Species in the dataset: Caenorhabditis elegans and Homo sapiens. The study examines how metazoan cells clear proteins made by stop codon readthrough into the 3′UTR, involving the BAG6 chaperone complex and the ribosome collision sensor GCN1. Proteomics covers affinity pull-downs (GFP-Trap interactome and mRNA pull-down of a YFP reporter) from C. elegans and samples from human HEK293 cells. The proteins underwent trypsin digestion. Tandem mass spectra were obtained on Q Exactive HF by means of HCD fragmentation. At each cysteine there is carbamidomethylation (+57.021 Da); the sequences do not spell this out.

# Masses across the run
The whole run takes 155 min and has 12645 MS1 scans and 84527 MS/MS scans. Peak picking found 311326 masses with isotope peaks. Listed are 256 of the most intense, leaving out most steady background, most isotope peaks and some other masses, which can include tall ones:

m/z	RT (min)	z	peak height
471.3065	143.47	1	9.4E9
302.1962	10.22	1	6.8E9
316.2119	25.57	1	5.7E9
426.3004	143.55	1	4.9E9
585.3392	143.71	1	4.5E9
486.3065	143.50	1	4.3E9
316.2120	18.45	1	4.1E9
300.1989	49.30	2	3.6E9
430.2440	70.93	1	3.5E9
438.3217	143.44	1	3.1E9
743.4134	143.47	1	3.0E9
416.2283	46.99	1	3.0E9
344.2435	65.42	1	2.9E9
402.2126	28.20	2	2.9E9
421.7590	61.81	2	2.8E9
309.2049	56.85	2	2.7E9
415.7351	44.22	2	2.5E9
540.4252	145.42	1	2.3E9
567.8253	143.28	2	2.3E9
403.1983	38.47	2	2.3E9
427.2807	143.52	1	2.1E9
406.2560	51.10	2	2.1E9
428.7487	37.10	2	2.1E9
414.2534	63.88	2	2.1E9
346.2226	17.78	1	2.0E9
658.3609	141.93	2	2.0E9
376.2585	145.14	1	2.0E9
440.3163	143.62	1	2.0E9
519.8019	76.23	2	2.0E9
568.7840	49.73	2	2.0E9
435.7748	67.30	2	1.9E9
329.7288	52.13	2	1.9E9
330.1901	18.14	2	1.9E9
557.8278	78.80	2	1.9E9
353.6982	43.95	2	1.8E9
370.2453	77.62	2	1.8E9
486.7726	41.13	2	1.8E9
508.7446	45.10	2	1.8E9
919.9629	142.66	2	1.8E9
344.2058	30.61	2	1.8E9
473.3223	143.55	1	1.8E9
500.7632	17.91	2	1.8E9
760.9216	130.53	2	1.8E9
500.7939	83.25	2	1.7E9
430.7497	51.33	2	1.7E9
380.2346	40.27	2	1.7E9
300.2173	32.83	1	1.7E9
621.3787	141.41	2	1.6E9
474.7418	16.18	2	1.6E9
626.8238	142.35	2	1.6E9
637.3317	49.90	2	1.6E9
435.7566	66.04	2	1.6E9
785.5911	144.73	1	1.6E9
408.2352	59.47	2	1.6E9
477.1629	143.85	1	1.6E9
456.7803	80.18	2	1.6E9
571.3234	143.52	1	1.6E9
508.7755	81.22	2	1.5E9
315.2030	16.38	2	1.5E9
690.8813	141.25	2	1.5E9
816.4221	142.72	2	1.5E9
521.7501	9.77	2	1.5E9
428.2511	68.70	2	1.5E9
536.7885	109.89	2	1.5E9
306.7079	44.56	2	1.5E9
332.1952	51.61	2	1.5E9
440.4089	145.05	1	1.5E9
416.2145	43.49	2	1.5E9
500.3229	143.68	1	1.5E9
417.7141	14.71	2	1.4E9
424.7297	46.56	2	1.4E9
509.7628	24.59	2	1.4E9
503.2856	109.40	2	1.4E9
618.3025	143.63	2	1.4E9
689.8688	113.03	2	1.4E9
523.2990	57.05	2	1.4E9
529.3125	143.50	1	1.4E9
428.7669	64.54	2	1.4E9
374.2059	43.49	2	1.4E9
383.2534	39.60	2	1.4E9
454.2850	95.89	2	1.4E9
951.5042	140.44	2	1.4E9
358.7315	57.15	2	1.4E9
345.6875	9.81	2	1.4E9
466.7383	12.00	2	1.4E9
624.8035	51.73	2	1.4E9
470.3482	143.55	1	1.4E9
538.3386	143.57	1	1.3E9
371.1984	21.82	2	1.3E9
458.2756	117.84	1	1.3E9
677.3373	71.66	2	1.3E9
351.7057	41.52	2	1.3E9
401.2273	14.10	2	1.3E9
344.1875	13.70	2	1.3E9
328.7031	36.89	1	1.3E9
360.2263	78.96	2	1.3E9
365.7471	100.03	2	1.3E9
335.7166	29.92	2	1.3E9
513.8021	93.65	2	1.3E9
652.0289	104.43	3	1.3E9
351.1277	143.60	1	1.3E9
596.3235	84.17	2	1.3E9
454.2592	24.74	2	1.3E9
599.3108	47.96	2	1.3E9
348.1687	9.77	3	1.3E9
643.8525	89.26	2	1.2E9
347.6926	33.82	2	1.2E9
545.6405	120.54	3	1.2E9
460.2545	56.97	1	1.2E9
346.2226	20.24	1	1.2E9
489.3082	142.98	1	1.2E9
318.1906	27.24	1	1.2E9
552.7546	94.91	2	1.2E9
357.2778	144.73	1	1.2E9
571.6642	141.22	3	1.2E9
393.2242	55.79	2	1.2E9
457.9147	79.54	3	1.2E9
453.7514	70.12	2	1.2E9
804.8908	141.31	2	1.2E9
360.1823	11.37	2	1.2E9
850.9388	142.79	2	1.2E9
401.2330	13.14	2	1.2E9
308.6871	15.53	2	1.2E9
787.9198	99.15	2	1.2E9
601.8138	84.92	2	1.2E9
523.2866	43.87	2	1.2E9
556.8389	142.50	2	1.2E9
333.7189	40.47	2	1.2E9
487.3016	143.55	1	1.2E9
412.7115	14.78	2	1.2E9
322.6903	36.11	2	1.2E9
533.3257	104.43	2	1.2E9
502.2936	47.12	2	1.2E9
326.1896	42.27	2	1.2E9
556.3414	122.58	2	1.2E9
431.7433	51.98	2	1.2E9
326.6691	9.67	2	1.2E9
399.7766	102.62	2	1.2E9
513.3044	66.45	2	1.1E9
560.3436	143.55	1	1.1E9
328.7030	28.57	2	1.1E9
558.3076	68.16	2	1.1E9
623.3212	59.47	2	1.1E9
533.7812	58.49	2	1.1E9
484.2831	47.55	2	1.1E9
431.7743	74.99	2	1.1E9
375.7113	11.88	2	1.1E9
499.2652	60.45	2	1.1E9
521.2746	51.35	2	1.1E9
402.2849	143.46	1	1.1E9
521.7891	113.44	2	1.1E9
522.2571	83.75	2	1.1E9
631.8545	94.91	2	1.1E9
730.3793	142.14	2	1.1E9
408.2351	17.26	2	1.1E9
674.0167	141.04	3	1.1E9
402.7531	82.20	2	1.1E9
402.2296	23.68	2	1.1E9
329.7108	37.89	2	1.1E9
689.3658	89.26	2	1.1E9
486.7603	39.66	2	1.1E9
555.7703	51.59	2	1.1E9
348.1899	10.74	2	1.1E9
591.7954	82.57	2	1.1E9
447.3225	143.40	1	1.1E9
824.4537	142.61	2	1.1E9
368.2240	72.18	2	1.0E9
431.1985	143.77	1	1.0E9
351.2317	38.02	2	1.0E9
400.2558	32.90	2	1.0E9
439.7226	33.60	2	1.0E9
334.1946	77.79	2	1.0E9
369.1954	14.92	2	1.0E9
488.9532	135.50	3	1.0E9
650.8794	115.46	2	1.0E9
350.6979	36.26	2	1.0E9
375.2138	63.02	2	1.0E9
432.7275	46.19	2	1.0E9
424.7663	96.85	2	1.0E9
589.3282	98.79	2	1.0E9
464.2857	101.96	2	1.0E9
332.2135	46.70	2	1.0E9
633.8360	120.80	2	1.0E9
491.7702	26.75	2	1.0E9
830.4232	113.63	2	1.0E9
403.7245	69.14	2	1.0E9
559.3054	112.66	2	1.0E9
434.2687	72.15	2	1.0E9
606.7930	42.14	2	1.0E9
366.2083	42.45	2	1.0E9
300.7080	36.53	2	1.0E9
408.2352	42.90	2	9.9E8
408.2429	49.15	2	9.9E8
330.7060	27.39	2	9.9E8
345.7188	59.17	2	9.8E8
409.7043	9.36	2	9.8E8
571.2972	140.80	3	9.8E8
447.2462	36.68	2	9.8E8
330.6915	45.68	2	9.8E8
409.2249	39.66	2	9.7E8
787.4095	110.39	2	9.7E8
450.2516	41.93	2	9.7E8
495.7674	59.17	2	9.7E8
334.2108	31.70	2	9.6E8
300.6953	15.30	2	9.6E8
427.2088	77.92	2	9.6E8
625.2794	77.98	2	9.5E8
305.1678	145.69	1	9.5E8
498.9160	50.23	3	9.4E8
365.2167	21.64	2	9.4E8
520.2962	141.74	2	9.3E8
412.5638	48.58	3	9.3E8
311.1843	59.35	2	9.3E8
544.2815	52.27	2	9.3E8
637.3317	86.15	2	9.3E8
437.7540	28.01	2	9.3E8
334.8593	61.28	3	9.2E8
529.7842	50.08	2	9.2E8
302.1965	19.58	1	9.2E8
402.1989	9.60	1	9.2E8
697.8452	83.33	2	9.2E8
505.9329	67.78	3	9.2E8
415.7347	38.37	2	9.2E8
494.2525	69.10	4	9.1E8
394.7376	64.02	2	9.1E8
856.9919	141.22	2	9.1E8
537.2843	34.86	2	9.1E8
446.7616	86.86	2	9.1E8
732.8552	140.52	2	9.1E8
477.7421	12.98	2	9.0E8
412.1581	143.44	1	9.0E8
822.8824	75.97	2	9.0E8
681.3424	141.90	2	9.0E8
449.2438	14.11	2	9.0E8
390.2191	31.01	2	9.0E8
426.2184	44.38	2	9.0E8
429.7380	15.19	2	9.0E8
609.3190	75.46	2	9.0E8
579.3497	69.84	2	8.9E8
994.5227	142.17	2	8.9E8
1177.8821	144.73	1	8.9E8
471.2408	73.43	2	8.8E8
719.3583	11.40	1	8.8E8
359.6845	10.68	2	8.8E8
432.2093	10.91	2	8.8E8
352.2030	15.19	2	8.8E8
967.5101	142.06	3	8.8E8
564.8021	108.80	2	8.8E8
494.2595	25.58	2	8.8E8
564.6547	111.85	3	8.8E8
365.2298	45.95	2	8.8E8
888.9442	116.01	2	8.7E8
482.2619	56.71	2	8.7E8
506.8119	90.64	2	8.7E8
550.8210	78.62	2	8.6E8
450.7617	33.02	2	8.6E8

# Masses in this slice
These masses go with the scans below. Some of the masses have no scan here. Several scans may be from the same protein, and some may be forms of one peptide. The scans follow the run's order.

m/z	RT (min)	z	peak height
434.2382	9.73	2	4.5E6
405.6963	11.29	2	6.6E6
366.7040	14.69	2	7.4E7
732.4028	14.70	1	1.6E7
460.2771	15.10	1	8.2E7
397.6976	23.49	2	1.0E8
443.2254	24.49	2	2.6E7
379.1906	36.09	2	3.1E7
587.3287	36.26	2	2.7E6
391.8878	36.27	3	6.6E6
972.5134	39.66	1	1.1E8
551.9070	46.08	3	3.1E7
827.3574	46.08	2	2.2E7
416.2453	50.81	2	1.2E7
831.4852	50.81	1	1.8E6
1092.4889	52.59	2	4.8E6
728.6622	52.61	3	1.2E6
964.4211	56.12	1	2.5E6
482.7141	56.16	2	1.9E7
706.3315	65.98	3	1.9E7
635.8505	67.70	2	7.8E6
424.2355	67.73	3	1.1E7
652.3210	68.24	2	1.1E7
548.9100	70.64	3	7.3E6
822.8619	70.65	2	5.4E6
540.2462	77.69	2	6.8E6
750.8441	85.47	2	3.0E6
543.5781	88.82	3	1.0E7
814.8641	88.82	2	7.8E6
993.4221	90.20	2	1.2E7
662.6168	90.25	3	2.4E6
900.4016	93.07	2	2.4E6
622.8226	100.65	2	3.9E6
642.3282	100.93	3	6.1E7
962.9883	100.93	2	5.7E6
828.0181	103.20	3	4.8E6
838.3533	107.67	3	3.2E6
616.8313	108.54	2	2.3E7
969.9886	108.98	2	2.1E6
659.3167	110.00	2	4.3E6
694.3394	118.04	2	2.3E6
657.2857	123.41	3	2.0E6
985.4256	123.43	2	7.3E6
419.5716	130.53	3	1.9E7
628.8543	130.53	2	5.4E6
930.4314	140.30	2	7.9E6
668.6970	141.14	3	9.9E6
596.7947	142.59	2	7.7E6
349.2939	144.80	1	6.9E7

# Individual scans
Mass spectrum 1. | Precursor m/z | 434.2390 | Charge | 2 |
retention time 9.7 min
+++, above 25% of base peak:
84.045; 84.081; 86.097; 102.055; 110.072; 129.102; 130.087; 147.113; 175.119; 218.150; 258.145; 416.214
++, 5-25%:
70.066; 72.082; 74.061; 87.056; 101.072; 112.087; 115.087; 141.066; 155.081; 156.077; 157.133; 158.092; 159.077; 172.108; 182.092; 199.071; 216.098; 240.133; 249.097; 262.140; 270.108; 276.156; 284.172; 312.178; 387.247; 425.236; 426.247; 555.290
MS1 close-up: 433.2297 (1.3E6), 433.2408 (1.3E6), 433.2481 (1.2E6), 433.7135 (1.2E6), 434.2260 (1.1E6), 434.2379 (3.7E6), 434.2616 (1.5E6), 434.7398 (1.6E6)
Proposed peptide: QALEAAHK
Est. probability: 0.95
Alternatives: -
Identified fragments: 147.113 y1; 284.172 y2; 426.247 y4; 555.290 y5; 129.102 y1-H2O; 130.087 y1-NH3; 182.092 b2-H2O; 101.072 a1; 172.108 a2; 425.236 prec-H2O++; 84.045 immonium E-H2O; 84.081 immonium K-NH3; 86.097 immonium L/I; 102.055 immonium E; 110.072 immonium H

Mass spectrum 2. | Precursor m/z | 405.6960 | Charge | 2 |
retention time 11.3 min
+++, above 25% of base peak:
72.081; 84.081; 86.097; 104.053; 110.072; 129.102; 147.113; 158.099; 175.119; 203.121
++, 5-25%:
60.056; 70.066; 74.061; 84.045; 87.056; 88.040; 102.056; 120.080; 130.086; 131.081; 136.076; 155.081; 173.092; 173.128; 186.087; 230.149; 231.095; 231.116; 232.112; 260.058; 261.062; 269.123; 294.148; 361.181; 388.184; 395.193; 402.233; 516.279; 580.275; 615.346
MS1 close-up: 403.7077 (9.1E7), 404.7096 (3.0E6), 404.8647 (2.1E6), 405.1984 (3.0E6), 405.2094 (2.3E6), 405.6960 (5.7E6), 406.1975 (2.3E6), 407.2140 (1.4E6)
Proposed peptide: MVNATM[+15.9949]K
Est. probability: 0.95
Alternatives: -
Identified fragments: 147.113 y1; 294.148 y2; 395.193 y3; 580.275 y5; 231.116 b2; 129.102 y1-H2O; 130.086 y1-NH3; 230.149 y2-CH4SO; 402.233 y4-CH4SO; 516.279 y5-CH4SO; 615.346 y6-CH4SO; 203.121 a2; 72.081 immonium V; 74.061 immonium T; 84.081 immonium K-NH3; 87.056 immonium N; 104.053 immonium M

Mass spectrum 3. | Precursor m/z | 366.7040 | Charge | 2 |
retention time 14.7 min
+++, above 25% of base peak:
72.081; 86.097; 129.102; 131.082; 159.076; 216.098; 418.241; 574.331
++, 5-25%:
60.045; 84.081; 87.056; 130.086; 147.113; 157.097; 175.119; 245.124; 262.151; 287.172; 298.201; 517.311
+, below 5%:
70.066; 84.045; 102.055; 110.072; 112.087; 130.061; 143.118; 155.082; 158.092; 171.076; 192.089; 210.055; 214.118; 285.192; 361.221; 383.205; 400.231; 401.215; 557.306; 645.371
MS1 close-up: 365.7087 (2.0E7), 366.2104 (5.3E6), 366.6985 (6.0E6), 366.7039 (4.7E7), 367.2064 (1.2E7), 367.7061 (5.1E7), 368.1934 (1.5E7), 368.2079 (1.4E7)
Proposed peptide: SAGVGVSR
Est. probability: 0.99
Alternatives: -
Identified fragments: 175.119 y1; 262.151 y2; 361.221 y3; 418.241 y4; 517.311 y5; 574.331 y6; 645.371 y7; 159.076 b2; 216.098 b3; 158.092 y1-NH3; 245.124 y2-NH3; 400.231 y4-H2O; 401.215 y4-NH3; 557.306 y6-NH3; 60.045 a1; 131.082 a2; 129.102 int(GV-CO); 157.097 int(GV); 214.118 int(GVG); 72.081 immonium V; 112.087 immonium R-NH3

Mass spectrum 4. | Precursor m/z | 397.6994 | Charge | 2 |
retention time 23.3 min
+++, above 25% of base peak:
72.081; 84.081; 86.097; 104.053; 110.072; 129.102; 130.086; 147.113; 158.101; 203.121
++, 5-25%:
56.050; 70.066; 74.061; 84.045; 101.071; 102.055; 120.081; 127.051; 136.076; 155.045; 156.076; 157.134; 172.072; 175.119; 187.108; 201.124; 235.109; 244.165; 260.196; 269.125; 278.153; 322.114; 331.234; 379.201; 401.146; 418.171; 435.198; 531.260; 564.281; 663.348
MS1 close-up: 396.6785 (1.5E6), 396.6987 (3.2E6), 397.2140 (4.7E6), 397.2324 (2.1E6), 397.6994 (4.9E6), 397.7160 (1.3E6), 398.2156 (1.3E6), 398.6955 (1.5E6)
Relative to scan 2, the neutral mass is about 15.99 Da lighter. Recurring here: scan 2's y1. Shifted by that mass: scan 2's y2 to 278.153, y3 to 379.201, y5 to 564.281.
Proposed peptide: MVNATMK
Est. probability: 0.98
Alternatives: -
Identified fragments: 147.113 y1; 278.153 y2; 379.201 y3; 564.281 y5; 663.348 y6; 129.102 y1-H2O; 130.086 y1-NH3; 203.121 a2; 72.081 immonium V; 74.061 immonium T; 84.081 immonium K-NH3; 104.053 immonium M

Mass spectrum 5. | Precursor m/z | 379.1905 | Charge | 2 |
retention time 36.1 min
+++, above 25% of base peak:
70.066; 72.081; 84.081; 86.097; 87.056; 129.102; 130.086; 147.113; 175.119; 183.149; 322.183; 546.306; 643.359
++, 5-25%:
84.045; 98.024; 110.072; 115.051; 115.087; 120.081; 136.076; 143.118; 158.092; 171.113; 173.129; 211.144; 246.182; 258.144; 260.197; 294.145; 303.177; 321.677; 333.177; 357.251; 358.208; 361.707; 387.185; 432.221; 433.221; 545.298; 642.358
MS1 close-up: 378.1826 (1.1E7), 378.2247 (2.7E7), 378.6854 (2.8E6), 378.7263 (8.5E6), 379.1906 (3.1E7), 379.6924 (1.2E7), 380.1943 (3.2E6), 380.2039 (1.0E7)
Proposed peptide: unknown

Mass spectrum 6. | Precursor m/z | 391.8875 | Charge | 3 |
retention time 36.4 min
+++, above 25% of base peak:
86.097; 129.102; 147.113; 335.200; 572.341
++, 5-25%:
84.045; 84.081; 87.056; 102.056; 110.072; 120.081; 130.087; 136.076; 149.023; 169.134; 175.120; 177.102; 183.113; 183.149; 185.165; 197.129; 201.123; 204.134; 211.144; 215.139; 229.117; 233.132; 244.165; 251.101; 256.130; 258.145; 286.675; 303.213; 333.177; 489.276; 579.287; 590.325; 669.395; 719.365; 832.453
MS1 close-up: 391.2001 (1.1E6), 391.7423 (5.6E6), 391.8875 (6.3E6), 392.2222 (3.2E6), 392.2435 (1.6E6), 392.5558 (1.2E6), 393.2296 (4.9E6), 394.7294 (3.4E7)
Proposed peptide: IVEIETADRK
Est. probability: 0.99
Alternatives: -
Identified fragments: 147.113 y1; 303.213 y2; 489.276 y4; 590.325 y5; 719.365 y6; 832.453 y7; 129.102 y1-H2O; 130.087 y1-NH3; 185.165 a2; 84.045 immonium E-H2O; 84.081 immonium K-NH3; 86.097 immonium L/I; 102.056 immonium E

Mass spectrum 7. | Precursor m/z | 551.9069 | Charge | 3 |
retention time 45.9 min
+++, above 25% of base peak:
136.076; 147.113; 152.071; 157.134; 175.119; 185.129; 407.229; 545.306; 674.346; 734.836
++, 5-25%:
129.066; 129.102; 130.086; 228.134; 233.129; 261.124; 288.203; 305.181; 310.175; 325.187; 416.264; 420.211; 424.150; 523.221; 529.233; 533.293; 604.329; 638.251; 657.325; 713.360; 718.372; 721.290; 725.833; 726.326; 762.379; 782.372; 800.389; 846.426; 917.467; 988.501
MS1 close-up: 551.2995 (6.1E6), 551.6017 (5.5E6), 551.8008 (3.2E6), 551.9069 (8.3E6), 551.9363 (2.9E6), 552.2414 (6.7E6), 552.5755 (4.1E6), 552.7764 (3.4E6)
Proposed peptide: DNHGVDTEESYPYK
Est. probability: 0.99
Alternatives: -
Identified fragments: 147.113 y1; 310.175 y2; 407.229 y3; 657.325 y5; 424.150 b4; 523.221 b5; 638.251 b6; 129.102 y1-H2O; 130.086 y1-NH3; 721.290 b7-H2O; 136.076 immonium Y

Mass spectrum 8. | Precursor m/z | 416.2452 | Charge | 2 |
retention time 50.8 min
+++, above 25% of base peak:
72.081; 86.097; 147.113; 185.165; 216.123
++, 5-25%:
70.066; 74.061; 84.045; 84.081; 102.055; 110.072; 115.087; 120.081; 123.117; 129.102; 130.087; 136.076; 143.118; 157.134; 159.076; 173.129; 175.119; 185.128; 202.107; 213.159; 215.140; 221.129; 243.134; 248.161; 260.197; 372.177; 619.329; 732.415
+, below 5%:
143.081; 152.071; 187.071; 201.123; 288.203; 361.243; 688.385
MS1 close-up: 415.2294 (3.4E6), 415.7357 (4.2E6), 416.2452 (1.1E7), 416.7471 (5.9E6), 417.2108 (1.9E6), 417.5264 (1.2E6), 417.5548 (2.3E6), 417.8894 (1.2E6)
Proposed peptide: VLEELTK
Est. probability: 0.98
Alternatives: -
Identified fragments: 147.113 y1; 248.161 y2; 361.243 y3; 619.329 y5; 732.415 y6; 213.159 b2; 129.102 y1-H2O; 130.087 y1-NH3; 185.165 a2; 215.140 int(LT); 243.134 int(LE); 372.177 int(LEE); 72.081 immonium V; 74.061 immonium T; 84.045 immonium E-H2O; 84.081 immonium K-NH3; 86.097 immonium L/I; 102.055 immonium E

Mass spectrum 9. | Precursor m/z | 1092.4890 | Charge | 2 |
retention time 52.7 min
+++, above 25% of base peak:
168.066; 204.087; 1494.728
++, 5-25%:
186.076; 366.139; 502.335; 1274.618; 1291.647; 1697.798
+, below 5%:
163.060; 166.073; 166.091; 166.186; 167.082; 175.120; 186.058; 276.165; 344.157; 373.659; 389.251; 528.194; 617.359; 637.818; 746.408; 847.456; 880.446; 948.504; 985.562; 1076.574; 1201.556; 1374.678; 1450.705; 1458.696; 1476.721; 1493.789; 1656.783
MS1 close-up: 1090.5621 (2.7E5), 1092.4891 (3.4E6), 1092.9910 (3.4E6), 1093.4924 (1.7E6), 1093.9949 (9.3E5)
Proposed peptide: TN[+892.3172]QTTEDLLTR
Est. probability: 0.90
Alternatives: -
Identified fragments: 175.120 y1; 276.165 y2; 389.251 y3; 502.335 y4; 617.359 y5; 746.408 y6; 847.456 y7; 948.504 y8; 1076.574 y9; 344.157 b3; 168.066 oxonium HexNAc-2H2O; 186.076 oxonium HexNAc-H2O; 204.087 oxonium HexNAc; 366.139 oxonium HexHexNAc; 528.194 oxonium Hex2HexNAc; 1291.647 Y0; 1494.728 Y1; 1697.798 Y2

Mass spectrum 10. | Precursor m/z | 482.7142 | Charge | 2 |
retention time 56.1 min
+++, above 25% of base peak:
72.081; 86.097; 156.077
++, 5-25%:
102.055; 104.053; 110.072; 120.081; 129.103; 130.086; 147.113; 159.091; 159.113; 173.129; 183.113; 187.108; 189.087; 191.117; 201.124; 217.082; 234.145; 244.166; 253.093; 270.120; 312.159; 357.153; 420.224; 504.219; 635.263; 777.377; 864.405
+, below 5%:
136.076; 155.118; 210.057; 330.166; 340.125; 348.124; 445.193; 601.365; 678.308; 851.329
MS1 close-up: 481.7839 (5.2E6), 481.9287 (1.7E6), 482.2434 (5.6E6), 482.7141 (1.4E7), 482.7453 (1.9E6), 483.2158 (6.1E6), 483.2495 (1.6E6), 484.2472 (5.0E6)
Proposed peptide: LSEMFSNH
Est. probability: 0.99
Alternatives: -
Identified fragments: 156.077 y1; 270.120 y2; 357.153 y3; 504.219 y4; 635.263 y5; 851.329 y7; 201.124 b2; 330.166 b3; 253.093 y2-NH3; 340.125 y3-NH3; 183.113 b2-H2O; 312.159 b3-H2O; 173.129 a2; 189.087 int(SE-CO); 217.082 int(SE); 348.124 int(SEM); 86.097 immonium L/I; 102.055 immonium E; 104.053 immonium M; 110.072 immonium H; 120.081 immonium F

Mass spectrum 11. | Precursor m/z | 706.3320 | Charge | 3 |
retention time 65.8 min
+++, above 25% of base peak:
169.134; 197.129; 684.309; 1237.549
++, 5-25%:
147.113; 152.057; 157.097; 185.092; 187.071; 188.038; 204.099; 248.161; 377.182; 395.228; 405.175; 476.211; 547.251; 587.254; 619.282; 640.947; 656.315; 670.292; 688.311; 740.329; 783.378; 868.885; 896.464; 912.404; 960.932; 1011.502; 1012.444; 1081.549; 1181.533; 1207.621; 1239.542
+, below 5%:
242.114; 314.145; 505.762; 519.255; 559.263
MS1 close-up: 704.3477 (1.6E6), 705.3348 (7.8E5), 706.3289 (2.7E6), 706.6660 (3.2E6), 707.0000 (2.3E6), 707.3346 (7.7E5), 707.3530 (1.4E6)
Proposed peptide: no confident match

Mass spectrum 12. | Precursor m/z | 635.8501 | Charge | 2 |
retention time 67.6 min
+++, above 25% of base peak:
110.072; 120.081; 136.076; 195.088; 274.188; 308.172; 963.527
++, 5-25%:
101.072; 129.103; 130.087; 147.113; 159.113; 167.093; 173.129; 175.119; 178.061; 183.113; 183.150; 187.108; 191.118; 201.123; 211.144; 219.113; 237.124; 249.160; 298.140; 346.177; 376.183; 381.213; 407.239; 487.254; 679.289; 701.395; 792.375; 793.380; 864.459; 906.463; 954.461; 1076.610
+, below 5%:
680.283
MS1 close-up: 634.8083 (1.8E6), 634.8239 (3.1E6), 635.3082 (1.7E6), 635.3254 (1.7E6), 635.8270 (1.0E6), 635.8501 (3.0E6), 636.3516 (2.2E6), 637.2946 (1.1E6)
Proposed peptide: GHIVYLQADVR
Est. probability: 0.99
Alternatives: -
Identified fragments: 175.119 y1; 274.188 y2; 701.395 y6; 864.459 y7; 963.527 y8; 1076.610 y9; 195.088 b2; 308.172 b3; 407.239 b4; 167.093 a2; 101.072 immonium Q; 110.072 immonium H; 136.076 immonium Y

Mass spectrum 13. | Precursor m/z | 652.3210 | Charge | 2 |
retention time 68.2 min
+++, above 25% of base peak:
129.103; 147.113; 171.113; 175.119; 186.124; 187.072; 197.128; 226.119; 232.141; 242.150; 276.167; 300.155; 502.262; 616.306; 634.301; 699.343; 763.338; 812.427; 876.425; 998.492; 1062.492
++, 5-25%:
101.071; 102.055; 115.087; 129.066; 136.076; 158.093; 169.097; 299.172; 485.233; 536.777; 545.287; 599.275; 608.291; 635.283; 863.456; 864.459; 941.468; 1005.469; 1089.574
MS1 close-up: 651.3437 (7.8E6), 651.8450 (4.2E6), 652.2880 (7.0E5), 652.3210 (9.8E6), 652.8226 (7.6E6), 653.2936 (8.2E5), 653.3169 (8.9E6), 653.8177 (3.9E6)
Proposed peptide: GALGELM[+15.9949]NPETR
Est. probability: 0.99
Alternatives: -
Identified fragments: 175.119 y1; 276.167 y2; 502.262 y4; 616.306 y5; 763.338 y6; 876.425 y7; 1005.469 y8; 1062.492 y9; 129.066 b2; 242.150 b3; 299.172 b4; 158.093 y1-NH3; 485.233 y4-NH3; 599.275 y5-NH3; 699.343 y6-CH4SO; 812.427 y7-CH4SO; 941.468 y8-CH4SO; 998.492 y9-CH4SO; 101.071 a2; 171.113 int(LG); 187.072 int(GE); 300.155 int(LGE); 102.055 immonium E

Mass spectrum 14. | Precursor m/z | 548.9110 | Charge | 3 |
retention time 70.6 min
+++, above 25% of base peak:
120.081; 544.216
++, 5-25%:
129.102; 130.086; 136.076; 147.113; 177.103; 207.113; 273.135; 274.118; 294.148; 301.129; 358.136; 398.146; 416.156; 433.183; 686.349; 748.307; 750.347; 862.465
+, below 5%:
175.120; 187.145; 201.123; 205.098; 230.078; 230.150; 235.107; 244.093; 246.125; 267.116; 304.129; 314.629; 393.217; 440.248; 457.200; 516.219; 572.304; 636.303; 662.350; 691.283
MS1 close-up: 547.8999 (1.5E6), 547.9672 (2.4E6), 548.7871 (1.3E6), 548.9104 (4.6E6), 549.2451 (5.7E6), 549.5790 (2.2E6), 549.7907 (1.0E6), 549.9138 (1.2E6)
Proposed peptide: HYDQFGFNDQVM[+15.9949]K
Est. probability: 0.99
Alternatives: -
Identified fragments: 147.113 y1; 294.148 y2; 393.217 y3; 636.303 y5; 750.347 y6; 301.129 b2; 416.156 b3; 544.216 b4; 691.283 b5; 748.307 b6; 129.102 y1-H2O; 130.086 y1-NH3; 230.150 y2-CH4SO; 572.304 y5-CH4SO; 686.349 y6-CH4SO; 398.146 b3-H2O; 273.135 a2; 516.219 a4; 177.103 int(FG-CO); 205.098 int(FG); 230.078 int(ND); 244.093 int(DQ); 358.136 int(NDQ); 120.081 immonium F; 136.076 immonium Y

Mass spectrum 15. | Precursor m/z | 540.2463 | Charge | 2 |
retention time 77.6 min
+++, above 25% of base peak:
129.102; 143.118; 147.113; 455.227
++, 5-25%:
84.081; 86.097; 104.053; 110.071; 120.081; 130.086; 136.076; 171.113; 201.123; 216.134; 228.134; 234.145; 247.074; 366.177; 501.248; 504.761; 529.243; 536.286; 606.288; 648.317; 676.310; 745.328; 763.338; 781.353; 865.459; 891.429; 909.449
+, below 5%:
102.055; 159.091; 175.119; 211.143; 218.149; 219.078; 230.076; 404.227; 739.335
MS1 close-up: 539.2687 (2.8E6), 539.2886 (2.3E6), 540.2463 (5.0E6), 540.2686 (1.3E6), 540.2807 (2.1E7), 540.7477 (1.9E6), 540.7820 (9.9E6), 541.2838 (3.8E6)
Proposed peptide: MDNISDWAK
Est. probability: 0.99
Alternatives: -
Identified fragments: 147.113 y1; 218.149 y2; 404.227 y3; 606.288 y5; 247.074 b2; 129.102 y1-H2O; 130.086 y1-NH3; 201.123 y2-NH3; 501.248 y4-H2O; 219.078 a2; 84.081 immonium K-NH3; 86.097 immonium L/I; 104.053 immonium M; 159.091 immonium W

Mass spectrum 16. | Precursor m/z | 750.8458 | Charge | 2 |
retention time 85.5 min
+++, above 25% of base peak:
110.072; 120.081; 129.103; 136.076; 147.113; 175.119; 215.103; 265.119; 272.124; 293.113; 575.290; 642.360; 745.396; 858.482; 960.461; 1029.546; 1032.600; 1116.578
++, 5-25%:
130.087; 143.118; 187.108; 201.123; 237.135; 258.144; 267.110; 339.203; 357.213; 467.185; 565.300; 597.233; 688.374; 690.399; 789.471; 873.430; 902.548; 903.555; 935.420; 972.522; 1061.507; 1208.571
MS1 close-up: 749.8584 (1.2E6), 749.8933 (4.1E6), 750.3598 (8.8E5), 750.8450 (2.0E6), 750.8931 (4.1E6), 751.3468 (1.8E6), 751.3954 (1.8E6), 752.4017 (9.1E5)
Proposed peptide: YEFTSCAPEIQR
Est. probability: 0.99
Alternatives: -
Identified fragments: 175.119 y1; 642.360 y5; 873.430 y7; 960.461 y8; 1061.507 y9; 1208.571 y10; 293.113 b2; 265.119 a2; 120.081 immonium F; 136.076 immonium Y

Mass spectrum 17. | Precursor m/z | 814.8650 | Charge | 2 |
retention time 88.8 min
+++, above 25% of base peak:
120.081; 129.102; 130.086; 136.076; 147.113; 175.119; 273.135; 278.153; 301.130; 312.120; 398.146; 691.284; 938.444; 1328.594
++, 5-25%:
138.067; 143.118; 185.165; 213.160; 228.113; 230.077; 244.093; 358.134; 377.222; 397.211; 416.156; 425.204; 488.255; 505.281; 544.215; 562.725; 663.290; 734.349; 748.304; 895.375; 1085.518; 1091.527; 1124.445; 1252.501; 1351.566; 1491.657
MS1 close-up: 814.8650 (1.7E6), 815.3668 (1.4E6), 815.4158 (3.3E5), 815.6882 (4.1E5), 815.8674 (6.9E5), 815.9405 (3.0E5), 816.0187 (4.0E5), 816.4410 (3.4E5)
Relative to scan 14, this peptide measures about 16.00 Da lighter. The peaks in common include that scan's b2, b3, b4, b5, b6 and y1. Moved by the same mass: scan 14's y2 to 278.153, y3 to 377.222, y6 to 734.349.
Proposed peptide: HYDQFGFNDQVMK
Est. probability: 0.99
Alternatives: -
Identified fragments: 147.113 y1; 278.153 y2; 377.222 y3; 505.281 y4; 734.349 y6; 938.444 y8; 1085.518 y9; 1328.594 y11; 1491.657 y12; 301.130 b2; 416.156 b3; 544.215 b4; 691.284 b5; 748.304 b6; 895.375 b7; 1124.445 b9; 562.725 b9++; 1252.501 b10; 1351.566 b11; 129.102 y1-H2O; 130.086 y1-NH3; 488.255 y4-NH3; 398.146 b3-H2O; 273.135 a2; 663.290 a5; 230.077 int(ND); 244.093 int(DQ); 358.134 int(NDQ); 120.081 immonium F; 136.076 immonium Y

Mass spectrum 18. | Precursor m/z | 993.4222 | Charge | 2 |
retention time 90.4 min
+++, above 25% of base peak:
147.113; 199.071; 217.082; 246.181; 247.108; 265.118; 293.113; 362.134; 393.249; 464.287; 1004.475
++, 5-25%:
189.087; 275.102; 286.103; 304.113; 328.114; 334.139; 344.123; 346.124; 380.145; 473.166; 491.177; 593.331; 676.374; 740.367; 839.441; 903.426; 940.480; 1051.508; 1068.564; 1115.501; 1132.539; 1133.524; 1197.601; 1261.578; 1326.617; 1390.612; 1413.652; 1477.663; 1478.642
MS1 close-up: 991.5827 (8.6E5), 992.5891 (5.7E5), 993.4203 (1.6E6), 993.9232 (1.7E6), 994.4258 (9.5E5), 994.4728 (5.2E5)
Proposed peptide: EYSESEEQTYM[+15.9949]EAFVK
Est. probability: 0.99
Alternatives: -
Identified fragments: 147.113 y1; 246.181 y2; 393.249 y3; 464.287 y4; 593.331 y5; 740.367 y6; 903.426 y7; 1004.475 y8; 1132.539 y9; 1261.578 y10; 1390.612 y11; 1477.663 y12; 293.113 b2; 380.145 b3; 940.480 y8-CH4SO; 1115.501 y9-NH3; 1326.617 y11-CH4SO; 1413.652 y12-CH4SO; 275.102 b2-H2O; 362.134 b3-H2O; 491.177 b4-H2O; 265.118 a2; 189.087 int(SE-CO); 199.071 int(SE-H2O); 217.082 int(SE); 286.103 int(SES-H2O); 304.113 int(SES); 328.114 int(ESE-H2O); 346.124 int(ESE)

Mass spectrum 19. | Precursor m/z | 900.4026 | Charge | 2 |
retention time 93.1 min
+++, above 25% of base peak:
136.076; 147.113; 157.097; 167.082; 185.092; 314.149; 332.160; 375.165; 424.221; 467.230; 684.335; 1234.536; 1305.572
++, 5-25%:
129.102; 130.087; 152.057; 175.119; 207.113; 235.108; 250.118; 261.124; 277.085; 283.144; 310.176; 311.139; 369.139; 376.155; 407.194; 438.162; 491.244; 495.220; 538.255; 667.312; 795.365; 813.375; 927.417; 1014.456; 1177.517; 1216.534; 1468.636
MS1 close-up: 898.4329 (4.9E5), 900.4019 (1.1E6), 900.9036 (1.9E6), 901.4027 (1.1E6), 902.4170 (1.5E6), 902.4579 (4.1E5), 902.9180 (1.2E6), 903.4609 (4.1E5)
Proposed peptide: PSFYAGYSNEPYNYK
Est. probability: 0.99
Alternatives: -
Identified fragments: 147.113 y1; 310.176 y2; 424.221 y3; 684.335 y5; 813.375 y6; 927.417 y7; 1014.456 y8; 1177.517 y9; 1234.536 y10; 1305.572 y11; 1468.636 y12; 185.092 b2; 332.160 b3; 495.220 b4; 129.102 y1-H2O; 130.087 y1-NH3; 407.194 y3-NH3; 667.312 y5-NH3; 795.365 y6-H2O; 1216.534 y10-H2O; 167.082 b2-H2O; 314.149 b3-H2O; 157.097 a2; 467.230 a4; 207.113 int(SF-CO); 235.108 int(SF); 261.124 int(PY); 283.144 int(FY-CO); 311.139 int(FY); 375.165 int(PYN); 136.076 immonium Y

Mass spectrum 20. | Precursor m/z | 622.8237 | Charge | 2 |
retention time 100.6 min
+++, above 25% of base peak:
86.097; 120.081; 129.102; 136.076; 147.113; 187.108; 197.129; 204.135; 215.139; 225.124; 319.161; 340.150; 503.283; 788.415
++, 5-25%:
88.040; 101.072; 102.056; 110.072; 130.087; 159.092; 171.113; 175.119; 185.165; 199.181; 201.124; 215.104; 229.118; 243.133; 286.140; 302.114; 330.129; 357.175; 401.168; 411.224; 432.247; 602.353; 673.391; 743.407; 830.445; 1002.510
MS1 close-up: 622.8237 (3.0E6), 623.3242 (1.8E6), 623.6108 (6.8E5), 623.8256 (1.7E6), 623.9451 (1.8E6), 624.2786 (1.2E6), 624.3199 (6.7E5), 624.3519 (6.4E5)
Proposed peptide: ELDVDAVALDGK
Est. probability: 0.99
Alternatives: -
Identified fragments: 147.113 y1; 204.135 y2; 319.161 y3; 432.247 y4; 503.283 y5; 602.353 y6; 673.391 y7; 788.415 y8; 1002.510 y10; 243.133 b2; 129.102 y1-H2O; 130.087 y1-NH3; 187.108 y2-NH3; 225.124 b2-H2O; 340.150 b3-H2O; 102.056 a1; 215.139 a2; 171.113 int(AV); 201.124 int(LD-CO); 215.104 int(DV); 229.118 int(LD); 286.140 int(VDA); 330.129 int(DVD); 357.175 int(DAVA); 401.168 int(DVDA); 86.097 immonium L/I; 88.040 immonium D

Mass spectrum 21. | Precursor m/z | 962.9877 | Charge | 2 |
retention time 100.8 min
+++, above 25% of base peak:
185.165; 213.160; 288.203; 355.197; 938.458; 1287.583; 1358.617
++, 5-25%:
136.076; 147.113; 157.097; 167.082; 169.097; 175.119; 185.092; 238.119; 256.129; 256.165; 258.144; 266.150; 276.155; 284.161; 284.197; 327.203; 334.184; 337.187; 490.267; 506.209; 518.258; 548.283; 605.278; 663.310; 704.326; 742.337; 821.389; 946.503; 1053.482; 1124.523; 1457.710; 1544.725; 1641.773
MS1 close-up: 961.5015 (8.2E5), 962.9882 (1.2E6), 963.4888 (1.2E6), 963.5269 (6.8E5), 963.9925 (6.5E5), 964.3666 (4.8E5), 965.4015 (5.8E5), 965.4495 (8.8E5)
Proposed peptide: VLAPSVAYADPVHVDDEK
Est. probability: 0.99
Alternatives: -
Identified fragments: 147.113 y1; 276.155 y2; 506.209 y4; 605.278 y5; 742.337 y6; 938.458 y8; 1053.482 y9; 1124.523 y10; 1287.583 y11; 1358.617 y12; 1544.725 y14; 1641.773 y15; 821.389 y15++; 213.160 b2; 284.197 b3; 258.144 y2-H2O; 185.165 a2; 157.097 int(PS-CO); 167.082 int(PS-H2O); 169.097 int(AP); 185.092 int(PS); 238.119 int(APS-H2O); 256.129 int(APS); 266.150 int(PSV-H2O); 284.161 int(PSV); 355.197 int(APSV); 518.258 int(PSVAY); 548.283 int(PVHVD); 663.310 int(PVHVDD); 136.076 immonium Y

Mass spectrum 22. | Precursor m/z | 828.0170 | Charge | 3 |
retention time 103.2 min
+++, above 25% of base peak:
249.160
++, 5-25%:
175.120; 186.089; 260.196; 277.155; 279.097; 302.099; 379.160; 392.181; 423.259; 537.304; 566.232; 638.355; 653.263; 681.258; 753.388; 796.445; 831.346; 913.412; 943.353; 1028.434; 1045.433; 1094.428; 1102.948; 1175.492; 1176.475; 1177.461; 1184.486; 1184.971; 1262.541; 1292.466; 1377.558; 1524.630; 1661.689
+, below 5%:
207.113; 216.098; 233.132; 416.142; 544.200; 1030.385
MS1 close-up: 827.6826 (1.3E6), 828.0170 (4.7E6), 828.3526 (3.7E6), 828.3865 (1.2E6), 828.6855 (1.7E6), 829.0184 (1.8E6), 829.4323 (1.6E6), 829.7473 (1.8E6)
Proposed peptide: LYDGENQHFDSFDCDTNYIK as its M+1 isotope
Est. probability: 0.99
Alternatives: -
Identified fragments: 260.196 y2; 423.259 y3; 537.304 y4; 638.355 y5; 753.388 y6; 913.412 y7; 1028.434 y8; 1175.492 y9; 1262.541 y10; 1377.558 y11; 1524.630 y12; 1661.689 y13; 831.346 y13++; 1045.433 y17++; 1102.948 y18++; 1184.486 y19++; 277.155 b2; 392.181 b3; 1094.428 y18-NH3++; 249.160 a2; 216.098 int(TN); 279.097 int(YD); 302.099 int(DGE); 379.160 int(TNY); 416.142 int(DGEN)

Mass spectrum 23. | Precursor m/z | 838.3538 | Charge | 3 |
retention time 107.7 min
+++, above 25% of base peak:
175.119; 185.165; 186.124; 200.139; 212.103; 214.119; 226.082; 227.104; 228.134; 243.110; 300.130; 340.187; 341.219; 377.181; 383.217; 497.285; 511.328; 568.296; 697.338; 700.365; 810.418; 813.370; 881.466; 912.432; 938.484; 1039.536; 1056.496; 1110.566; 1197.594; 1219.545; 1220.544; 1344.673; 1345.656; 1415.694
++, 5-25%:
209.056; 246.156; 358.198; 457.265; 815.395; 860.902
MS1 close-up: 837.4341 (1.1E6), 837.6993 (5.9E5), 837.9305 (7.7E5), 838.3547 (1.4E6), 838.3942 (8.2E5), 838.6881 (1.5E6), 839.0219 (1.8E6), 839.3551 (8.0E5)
Proposed peptide: NQGM[+15.9949]CGSCWAFSATGALEGQHAR as its M+1 isotope
Est. probability: 0.25
Alternatives: something else - 0.75
Identified fragments: 175.119 y1; 246.156 y2; 383.217 y3; 568.296 y5; 697.338 y6; 810.418 y7; 881.466 y8; 938.484 y9; 1039.536 y10; 1110.566 y11; 1197.594 y12; 1344.673 y13; 1415.694 y14; 243.110 b2; 300.130 b3; 226.082 b2-NH3; 377.181 int(AFSA)

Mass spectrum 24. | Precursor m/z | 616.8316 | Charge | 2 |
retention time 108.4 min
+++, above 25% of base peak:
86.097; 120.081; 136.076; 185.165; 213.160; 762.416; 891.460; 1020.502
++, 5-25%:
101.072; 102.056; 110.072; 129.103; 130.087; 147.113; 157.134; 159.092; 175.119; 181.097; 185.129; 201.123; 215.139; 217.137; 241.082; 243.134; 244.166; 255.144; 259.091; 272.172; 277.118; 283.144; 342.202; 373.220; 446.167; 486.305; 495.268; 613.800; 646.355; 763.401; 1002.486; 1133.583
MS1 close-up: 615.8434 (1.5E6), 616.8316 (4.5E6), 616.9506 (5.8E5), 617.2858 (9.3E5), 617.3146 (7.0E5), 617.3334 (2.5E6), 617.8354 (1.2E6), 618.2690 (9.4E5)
Proposed peptide: VLEEFELTPR
Est. probability: 0.99
Alternatives: -
Identified fragments: 175.119 y1; 272.172 y2; 373.220 y3; 486.305 y4; 762.416 y6; 891.460 y7; 1020.502 y8; 1133.583 y9; 213.160 b2; 342.202 b3; 255.144 y2-NH3; 1002.486 y8-H2O; 185.165 a2; 215.139 int(LT); 241.082 int(EE-H2O); 243.134 int(LE); 259.091 int(EE); 277.118 int(EF); 86.097 immonium L/I; 102.056 immonium E; 120.081 immonium F

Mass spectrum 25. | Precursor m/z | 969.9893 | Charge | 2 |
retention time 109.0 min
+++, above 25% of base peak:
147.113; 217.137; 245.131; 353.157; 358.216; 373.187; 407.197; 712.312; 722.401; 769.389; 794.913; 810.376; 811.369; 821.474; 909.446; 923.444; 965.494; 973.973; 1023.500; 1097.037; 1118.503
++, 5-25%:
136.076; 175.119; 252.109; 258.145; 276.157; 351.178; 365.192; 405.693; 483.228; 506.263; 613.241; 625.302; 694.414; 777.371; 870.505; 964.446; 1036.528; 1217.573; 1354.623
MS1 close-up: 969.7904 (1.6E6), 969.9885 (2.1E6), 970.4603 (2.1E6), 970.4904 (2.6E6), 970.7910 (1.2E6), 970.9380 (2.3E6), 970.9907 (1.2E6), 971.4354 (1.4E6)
Proposed peptide: MLILNHVPEEQEVMEK
Est. probability: 0.99
Alternatives: -
Identified fragments: 147.113 y1; 276.157 y2; 407.197 y3; 506.263 y4; 1118.503 y9; 1217.573 y10; 1354.623 y11; 245.131 b2; 358.216 b3; 722.401 b6; 821.474 b7; 258.145 y2-H2O; 217.137 a2; 252.109 int(NH); 351.178 int(NHV); 365.192 int(LNH); 712.312 int(PEEQEV)

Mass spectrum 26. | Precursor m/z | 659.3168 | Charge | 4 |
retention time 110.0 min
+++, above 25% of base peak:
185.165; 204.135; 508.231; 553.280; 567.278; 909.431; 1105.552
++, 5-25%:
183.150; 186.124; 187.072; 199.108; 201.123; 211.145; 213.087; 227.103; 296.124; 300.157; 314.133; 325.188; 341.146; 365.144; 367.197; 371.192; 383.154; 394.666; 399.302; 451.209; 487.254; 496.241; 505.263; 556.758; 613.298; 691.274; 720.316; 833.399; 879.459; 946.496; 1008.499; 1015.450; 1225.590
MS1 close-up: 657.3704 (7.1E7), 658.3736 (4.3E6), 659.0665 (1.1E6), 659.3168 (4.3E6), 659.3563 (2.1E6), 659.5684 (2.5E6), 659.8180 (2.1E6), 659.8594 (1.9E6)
Proposed peptide: GGHHGNMPINPLPDTSVGGDIAEYGK as its M+1 isotope
Est. probability: 0.90
Alternatives: -
Identified fragments: 204.135 y2; 367.197 y3; 496.241 y4; 567.278 y5; 909.431 y9; 1008.499 y10; 691.274 b7; 394.666 b8++; 451.209 b9++; 1015.450 b10; 508.231 b10++; 556.758 b11++; 1225.590 b12; 613.298 b12++; 186.124 y2-H2O; 296.124 int(PDT-H2O); 300.157 int(DIA); 314.133 int(PDT); 325.188 int(PIN)

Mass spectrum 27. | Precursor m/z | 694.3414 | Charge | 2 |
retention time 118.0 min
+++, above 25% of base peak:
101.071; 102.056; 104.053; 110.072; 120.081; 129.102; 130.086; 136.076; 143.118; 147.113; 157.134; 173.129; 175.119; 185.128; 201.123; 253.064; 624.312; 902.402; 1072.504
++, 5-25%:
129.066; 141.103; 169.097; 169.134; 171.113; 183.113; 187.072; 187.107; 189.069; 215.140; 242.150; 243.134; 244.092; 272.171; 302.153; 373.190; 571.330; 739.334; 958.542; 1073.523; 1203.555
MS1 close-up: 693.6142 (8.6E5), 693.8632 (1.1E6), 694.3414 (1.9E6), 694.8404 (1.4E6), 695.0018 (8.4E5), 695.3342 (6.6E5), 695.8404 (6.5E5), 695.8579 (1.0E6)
Proposed peptide: ALMGIYDQFSSR
Est. probability: 0.99
Alternatives: -
Identified fragments: 175.119 y1; 624.312 y5; 739.334 y6; 902.402 y7; 1072.504 y9; 1203.555 y10; 185.128 b2; 373.190 b4; 157.134 a2; 143.118 int(GI-CO); 171.113 int(GI); 189.069 int(MG); 244.092 int(DQ); 302.153 int(LMG); 101.071 immonium Q; 104.053 immonium M; 120.081 immonium F; 136.076 immonium Y

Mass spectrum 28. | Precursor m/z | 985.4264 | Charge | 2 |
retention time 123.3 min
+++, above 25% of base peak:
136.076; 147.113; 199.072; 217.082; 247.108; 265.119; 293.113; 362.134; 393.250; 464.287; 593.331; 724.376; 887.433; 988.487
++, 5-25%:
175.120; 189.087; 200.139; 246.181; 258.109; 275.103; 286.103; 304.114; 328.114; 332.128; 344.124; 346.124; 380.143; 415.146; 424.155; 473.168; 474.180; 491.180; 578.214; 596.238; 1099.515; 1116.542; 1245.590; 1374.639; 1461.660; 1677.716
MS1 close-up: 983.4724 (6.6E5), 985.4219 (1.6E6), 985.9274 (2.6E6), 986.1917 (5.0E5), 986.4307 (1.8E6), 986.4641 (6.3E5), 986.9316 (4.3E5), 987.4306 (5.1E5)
Compared with scan 18, this peptide measures about 15.99 Da lighter. Shared peaks include scan 18's b2, b3, y1, y2, y3, y4 and y5. Shifted by that mass: that scan's y6 to 724.376, y7 to 887.433, y8 to 988.487, y9 to 1116.542, y10 to 1245.590.
Proposed peptide: EYSESEEQTYMEAFVK
Est. probability: 0.99
Alternatives: -
Identified fragments: 147.113 y1; 246.181 y2; 393.250 y3; 464.287 y4; 593.331 y5; 724.376 y6; 887.433 y7; 988.487 y8; 1116.542 y9; 1245.590 y10; 1374.639 y11; 1461.660 y12; 1677.716 y14; 293.113 b2; 380.143 b3; 1099.515 y9-NH3; 275.103 b2-H2O; 362.134 b3-H2O; 491.180 b4-H2O; 578.214 b5-H2O; 265.119 a2; 189.087 int(SE-CO); 199.072 int(SE-H2O); 217.082 int(SE); 258.109 int(EQ); 286.103 int(SES-H2O); 304.114 int(SES); 328.114 int(ESE-H2O); 332.128 int(MEA); 346.124 int(ESE); 424.155 int(YME); 136.076 immonium Y

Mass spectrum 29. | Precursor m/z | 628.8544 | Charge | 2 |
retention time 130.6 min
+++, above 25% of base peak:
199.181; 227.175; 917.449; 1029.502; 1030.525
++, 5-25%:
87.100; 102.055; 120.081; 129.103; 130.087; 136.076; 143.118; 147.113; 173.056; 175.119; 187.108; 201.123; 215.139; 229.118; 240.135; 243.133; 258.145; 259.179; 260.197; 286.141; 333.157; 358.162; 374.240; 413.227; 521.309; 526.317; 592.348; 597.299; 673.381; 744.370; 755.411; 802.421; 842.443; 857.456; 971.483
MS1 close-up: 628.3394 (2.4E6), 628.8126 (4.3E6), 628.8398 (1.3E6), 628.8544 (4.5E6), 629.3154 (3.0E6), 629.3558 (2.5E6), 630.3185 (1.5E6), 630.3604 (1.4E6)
Proposed peptide: LLIDEFITHR
Est. probability: 0.99
Alternatives: -
Identified fragments: 175.119 y1; 413.227 y3; 673.381 y5; 802.421 y6; 917.449 y7; 1030.525 y8; 227.175 b2; 199.181 a2; 201.123 int(ID-CO); 215.139 int(IT); 229.118 int(ID); 358.162 int(IDE); 102.055 immonium E; 120.081 immonium F

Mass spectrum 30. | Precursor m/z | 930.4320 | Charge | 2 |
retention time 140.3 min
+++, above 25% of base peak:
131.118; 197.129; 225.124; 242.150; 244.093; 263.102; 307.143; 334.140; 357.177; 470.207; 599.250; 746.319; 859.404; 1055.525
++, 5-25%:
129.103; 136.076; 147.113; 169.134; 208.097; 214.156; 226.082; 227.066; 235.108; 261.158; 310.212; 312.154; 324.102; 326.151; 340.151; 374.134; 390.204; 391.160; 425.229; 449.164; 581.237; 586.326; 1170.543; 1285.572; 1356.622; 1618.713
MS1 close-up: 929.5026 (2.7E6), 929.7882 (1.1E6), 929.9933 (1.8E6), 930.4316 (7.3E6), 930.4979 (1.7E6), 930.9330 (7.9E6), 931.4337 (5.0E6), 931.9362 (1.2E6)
Proposed peptide: IQDFADDPVLFEYCK
Est. probability: 0.99
Alternatives: -
Identified fragments: 147.113 y1; 307.143 y2; 470.207 y3; 599.250 y4; 746.319 y5; 859.404 y6; 1055.525 y8; 1170.543 y9; 1285.572 y10; 1356.622 y11; 1618.713 y13; 242.150 b2; 357.177 b3; 129.103 y1-H2O; 581.237 y4-H2O; 225.124 b2-NH3; 340.151 b3-NH3; 214.156 a2; 169.134 int(PV-CO); 197.129 int(PV); 235.108 int(DF-CO); 244.093 int(QD); 261.158 int(LF); 263.102 int(DF); 310.212 int(PVL); 312.154 int(DPV); 324.102 int(YC); 334.140 int(DFA); 390.204 int(LFE); 391.160 int(QDF); 449.164 int(DFAD); 586.326 int(PVLFE); 136.076 immonium Y

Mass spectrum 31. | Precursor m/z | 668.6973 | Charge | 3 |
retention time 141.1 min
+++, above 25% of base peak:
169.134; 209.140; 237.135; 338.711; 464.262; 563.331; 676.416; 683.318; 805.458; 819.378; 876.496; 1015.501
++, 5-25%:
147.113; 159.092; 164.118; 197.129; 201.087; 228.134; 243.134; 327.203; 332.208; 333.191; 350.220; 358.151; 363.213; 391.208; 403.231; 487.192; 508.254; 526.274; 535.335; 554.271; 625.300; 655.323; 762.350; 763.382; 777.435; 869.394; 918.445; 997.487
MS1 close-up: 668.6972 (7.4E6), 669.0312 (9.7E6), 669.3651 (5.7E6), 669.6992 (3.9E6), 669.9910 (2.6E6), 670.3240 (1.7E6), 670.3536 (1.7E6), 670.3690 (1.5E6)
Proposed peptide: HVLNVLEALPVGHYEWK
Est. probability: 0.99
Alternatives: -
Identified fragments: 147.113 y1; 333.191 y2; 625.300 y4; 762.350 y5; 819.378 y6; 918.445 y7; 1015.501 y8; 508.254 y8++; 237.135 b2; 350.220 b3; 464.262 b4; 563.331 b5; 676.416 b6; 338.711 b6++; 805.458 b7; 403.231 b7++; 876.496 b8; 997.487 y8-H2O; 332.208 b3-H2O; 209.140 a2; 535.335 a5; 169.134 int(PV-CO); 197.129 int(PV); 201.087 int(EA); 228.134 int(LN); 243.134 int(LE); 327.203 int(VLN); 358.151 int(GHY); 391.208 int(PVGH); 487.192 int(GHYE); 554.271 int(PVGHY); 683.318 int(PVGHYE); 159.092 immonium W

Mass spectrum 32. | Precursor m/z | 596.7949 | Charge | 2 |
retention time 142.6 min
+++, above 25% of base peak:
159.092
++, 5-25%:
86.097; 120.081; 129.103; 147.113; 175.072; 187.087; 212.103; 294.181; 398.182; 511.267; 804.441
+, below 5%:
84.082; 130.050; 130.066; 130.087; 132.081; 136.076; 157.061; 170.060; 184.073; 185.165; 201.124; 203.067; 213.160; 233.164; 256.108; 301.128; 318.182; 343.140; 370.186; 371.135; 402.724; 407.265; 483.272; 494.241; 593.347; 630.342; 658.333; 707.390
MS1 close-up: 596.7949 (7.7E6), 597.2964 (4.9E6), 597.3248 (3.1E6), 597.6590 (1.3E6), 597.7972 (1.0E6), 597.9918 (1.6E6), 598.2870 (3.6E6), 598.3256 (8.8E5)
Proposed peptide: DSWPNWLFK
Est. probability: 0.99
Alternatives: -
Identified fragments: 147.113 y1; 294.181 y2; 407.265 y3; 593.347 y4; 707.390 y5; 804.441 y6; 402.724 y6++; 203.067 b2; 129.103 y1-H2O; 130.087 y1-NH3; 371.135 b3-H2O; 175.072 a2; 212.103 int(PN); 301.128 int(NW); 398.182 int(WPN); 511.267 int(PNWL); 658.333 int(PNWLF); 84.082 immonium K-NH3; 86.097 immonium L/I; 120.081 immonium F; 159.092 immonium W

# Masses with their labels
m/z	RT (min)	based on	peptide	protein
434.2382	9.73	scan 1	QALEAAHK	adh-5
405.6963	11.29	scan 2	MVNATM[+15.9949]K	timm-23
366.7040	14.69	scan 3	SAGVGVSR	timm-23
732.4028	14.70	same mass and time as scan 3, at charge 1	SAGVGVSR	timm-23
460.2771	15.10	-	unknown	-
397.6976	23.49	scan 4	MVNATMK	timm-23
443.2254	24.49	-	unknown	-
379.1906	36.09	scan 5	unknown	-
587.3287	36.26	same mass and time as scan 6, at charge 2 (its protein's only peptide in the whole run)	IVEIETADRK	Uncharacterized protein (A0A2X0RE13) (rests on one peptide)
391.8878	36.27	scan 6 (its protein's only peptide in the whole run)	IVEIETADRK	Uncharacterized protein (A0A2X0RE13) (rests on one peptide)
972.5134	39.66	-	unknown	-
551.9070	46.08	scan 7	DNHGVDTEESYPYK	cpl-1
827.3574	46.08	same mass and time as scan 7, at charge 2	DNHGVDTEESYPYK	cpl-1
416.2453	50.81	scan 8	VLEELTK	atgp-1
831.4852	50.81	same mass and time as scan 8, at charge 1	VLEELTK	atgp-1
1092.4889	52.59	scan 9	TN[+892.3172]QTTEDLLTR	Transmembrane protein (Q9TYT8)
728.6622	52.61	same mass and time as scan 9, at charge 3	TN[+892.3172]QTTEDLLTR	Transmembrane protein (Q9TYT8)
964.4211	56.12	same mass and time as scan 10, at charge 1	LSEMFSNH	timm-23
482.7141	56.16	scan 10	LSEMFSNH	timm-23
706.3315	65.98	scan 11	unknown	-
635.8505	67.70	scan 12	GHIVYLQADVR	Transmembrane protein (Q9TYT8)
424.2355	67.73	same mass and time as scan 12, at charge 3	GHIVYLQADVR	Transmembrane protein (Q9TYT8)
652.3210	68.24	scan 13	GALGELM[+15.9949]NPETR	timm-23
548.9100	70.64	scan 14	HYDQFGFNDQVM[+15.9949]K	csr-1
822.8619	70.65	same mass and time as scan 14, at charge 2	HYDQFGFNDQVM[+15.9949]K	csr-1
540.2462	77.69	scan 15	MDNISDWAK	pyr-1
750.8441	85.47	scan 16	YEFTSCAPEIQR	let-711
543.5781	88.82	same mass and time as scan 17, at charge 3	HYDQFGFNDQVMK	csr-1
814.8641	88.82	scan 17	HYDQFGFNDQVMK	csr-1
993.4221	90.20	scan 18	EYSESEEQTYM[+15.9949]EAFVK	cpl-1
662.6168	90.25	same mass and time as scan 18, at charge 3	EYSESEEQTYM[+15.9949]EAFVK	cpl-1
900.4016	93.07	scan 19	PSFYAGYSNEPYNYK	Lipoprotein (Q9U2G6)
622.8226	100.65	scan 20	ELDVDAVALDGK	pyr-1
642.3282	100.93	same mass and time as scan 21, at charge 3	VLAPSVAYADPVHVDDEK	csr-1
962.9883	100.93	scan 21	VLAPSVAYADPVHVDDEK	csr-1
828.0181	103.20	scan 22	LYDGENQHFDSFDCDTNYIK as its M+1 isotope	Lipoprotein (Q9U2G6)
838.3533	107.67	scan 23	NQGM[+15.9949]CGSCWAFSATGALEGQHAR as its M+1 isotope (only a guess)	cpl-1, if the peptide is right
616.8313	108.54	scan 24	VLEEFELTPR	csr-1
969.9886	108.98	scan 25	MLILNHVPEEQEVMEK	spp-13
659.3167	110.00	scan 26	GGHHGNMPINPLPDTSVGGDIAEYGK as its M+1 isotope	csr-1
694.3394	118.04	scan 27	ALMGIYDQFSSR	let-711
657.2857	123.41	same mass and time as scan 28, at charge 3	EYSESEEQTYMEAFVK	cpl-1
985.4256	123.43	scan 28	EYSESEEQTYMEAFVK	cpl-1
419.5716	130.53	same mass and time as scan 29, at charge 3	LLIDEFITHR	adh-5
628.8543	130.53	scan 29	LLIDEFITHR	adh-5
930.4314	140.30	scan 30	IQDFADDPVLFEYCK	ZK550.6
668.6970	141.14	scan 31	HVLNVLEALPVGHYEWK	Lipoprotein (Q9U2G6)
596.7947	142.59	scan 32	DSWPNWLFK	Lipoprotein (Q9U2G6)
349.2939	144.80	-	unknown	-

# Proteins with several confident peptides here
- Scans 1 and 29: 2 peptides of Alcohol dehydrogenase class-3 (adh-5, Q17335). These scans cover residues 284-291 and 347-356 of its 384 residues.
- Scans 2, 3, 4, 10 and 13: 4 peptides of Mitochondrial import inner membrane translocase subunit TIM23 (timm-23, Q9XVQ2). These scans cover residues 66-73, 128-139, 150-156 and 235-242 of its 242 residues.
- Scans 7, 18 and 28: 2 peptides of Cathepsin L-like (cpl-1, O45734). These scans cover residues 42-57 and 198-211 of its 337 residues. Scan 23 may belong here too.
- Scans 9 and 12: 2 peptides of Transmembrane protein (CELE_W05F2.3, Q9TYT8). These scans cover residues 108-118 and 132-142 of its 222 residues.
- Scans 14, 17, 21, 24 and 26: 4 peptides of Piwi domain-containing protein (csr-1, H2KZD5). These scans cover residues 506-515, 529-541, 563-580 and 898-923 of its 1030 residues.
- Scans 15 and 20: 2 peptides of Multifunctional protein pyr-1 (pyr-1, Q18990). These scans cover residues 1136-1147 and 1580-1588 of its 2198 residues.
- Scans 16 and 27: 2 peptides of CCR4-NOT transcription complex subunit let-711 (let-711, Q20937). These scans cover residues 1787-1798 and 2586-2597 of its 2641 residues.
- Scans 19, 22, 31 and 32: 4 peptides of Lipoprotein (CELE_Y43F8A.2, Q9U2G6). These scans cover residues 130-149, 185-201, 255-263 and 473-487 of its 502 residues.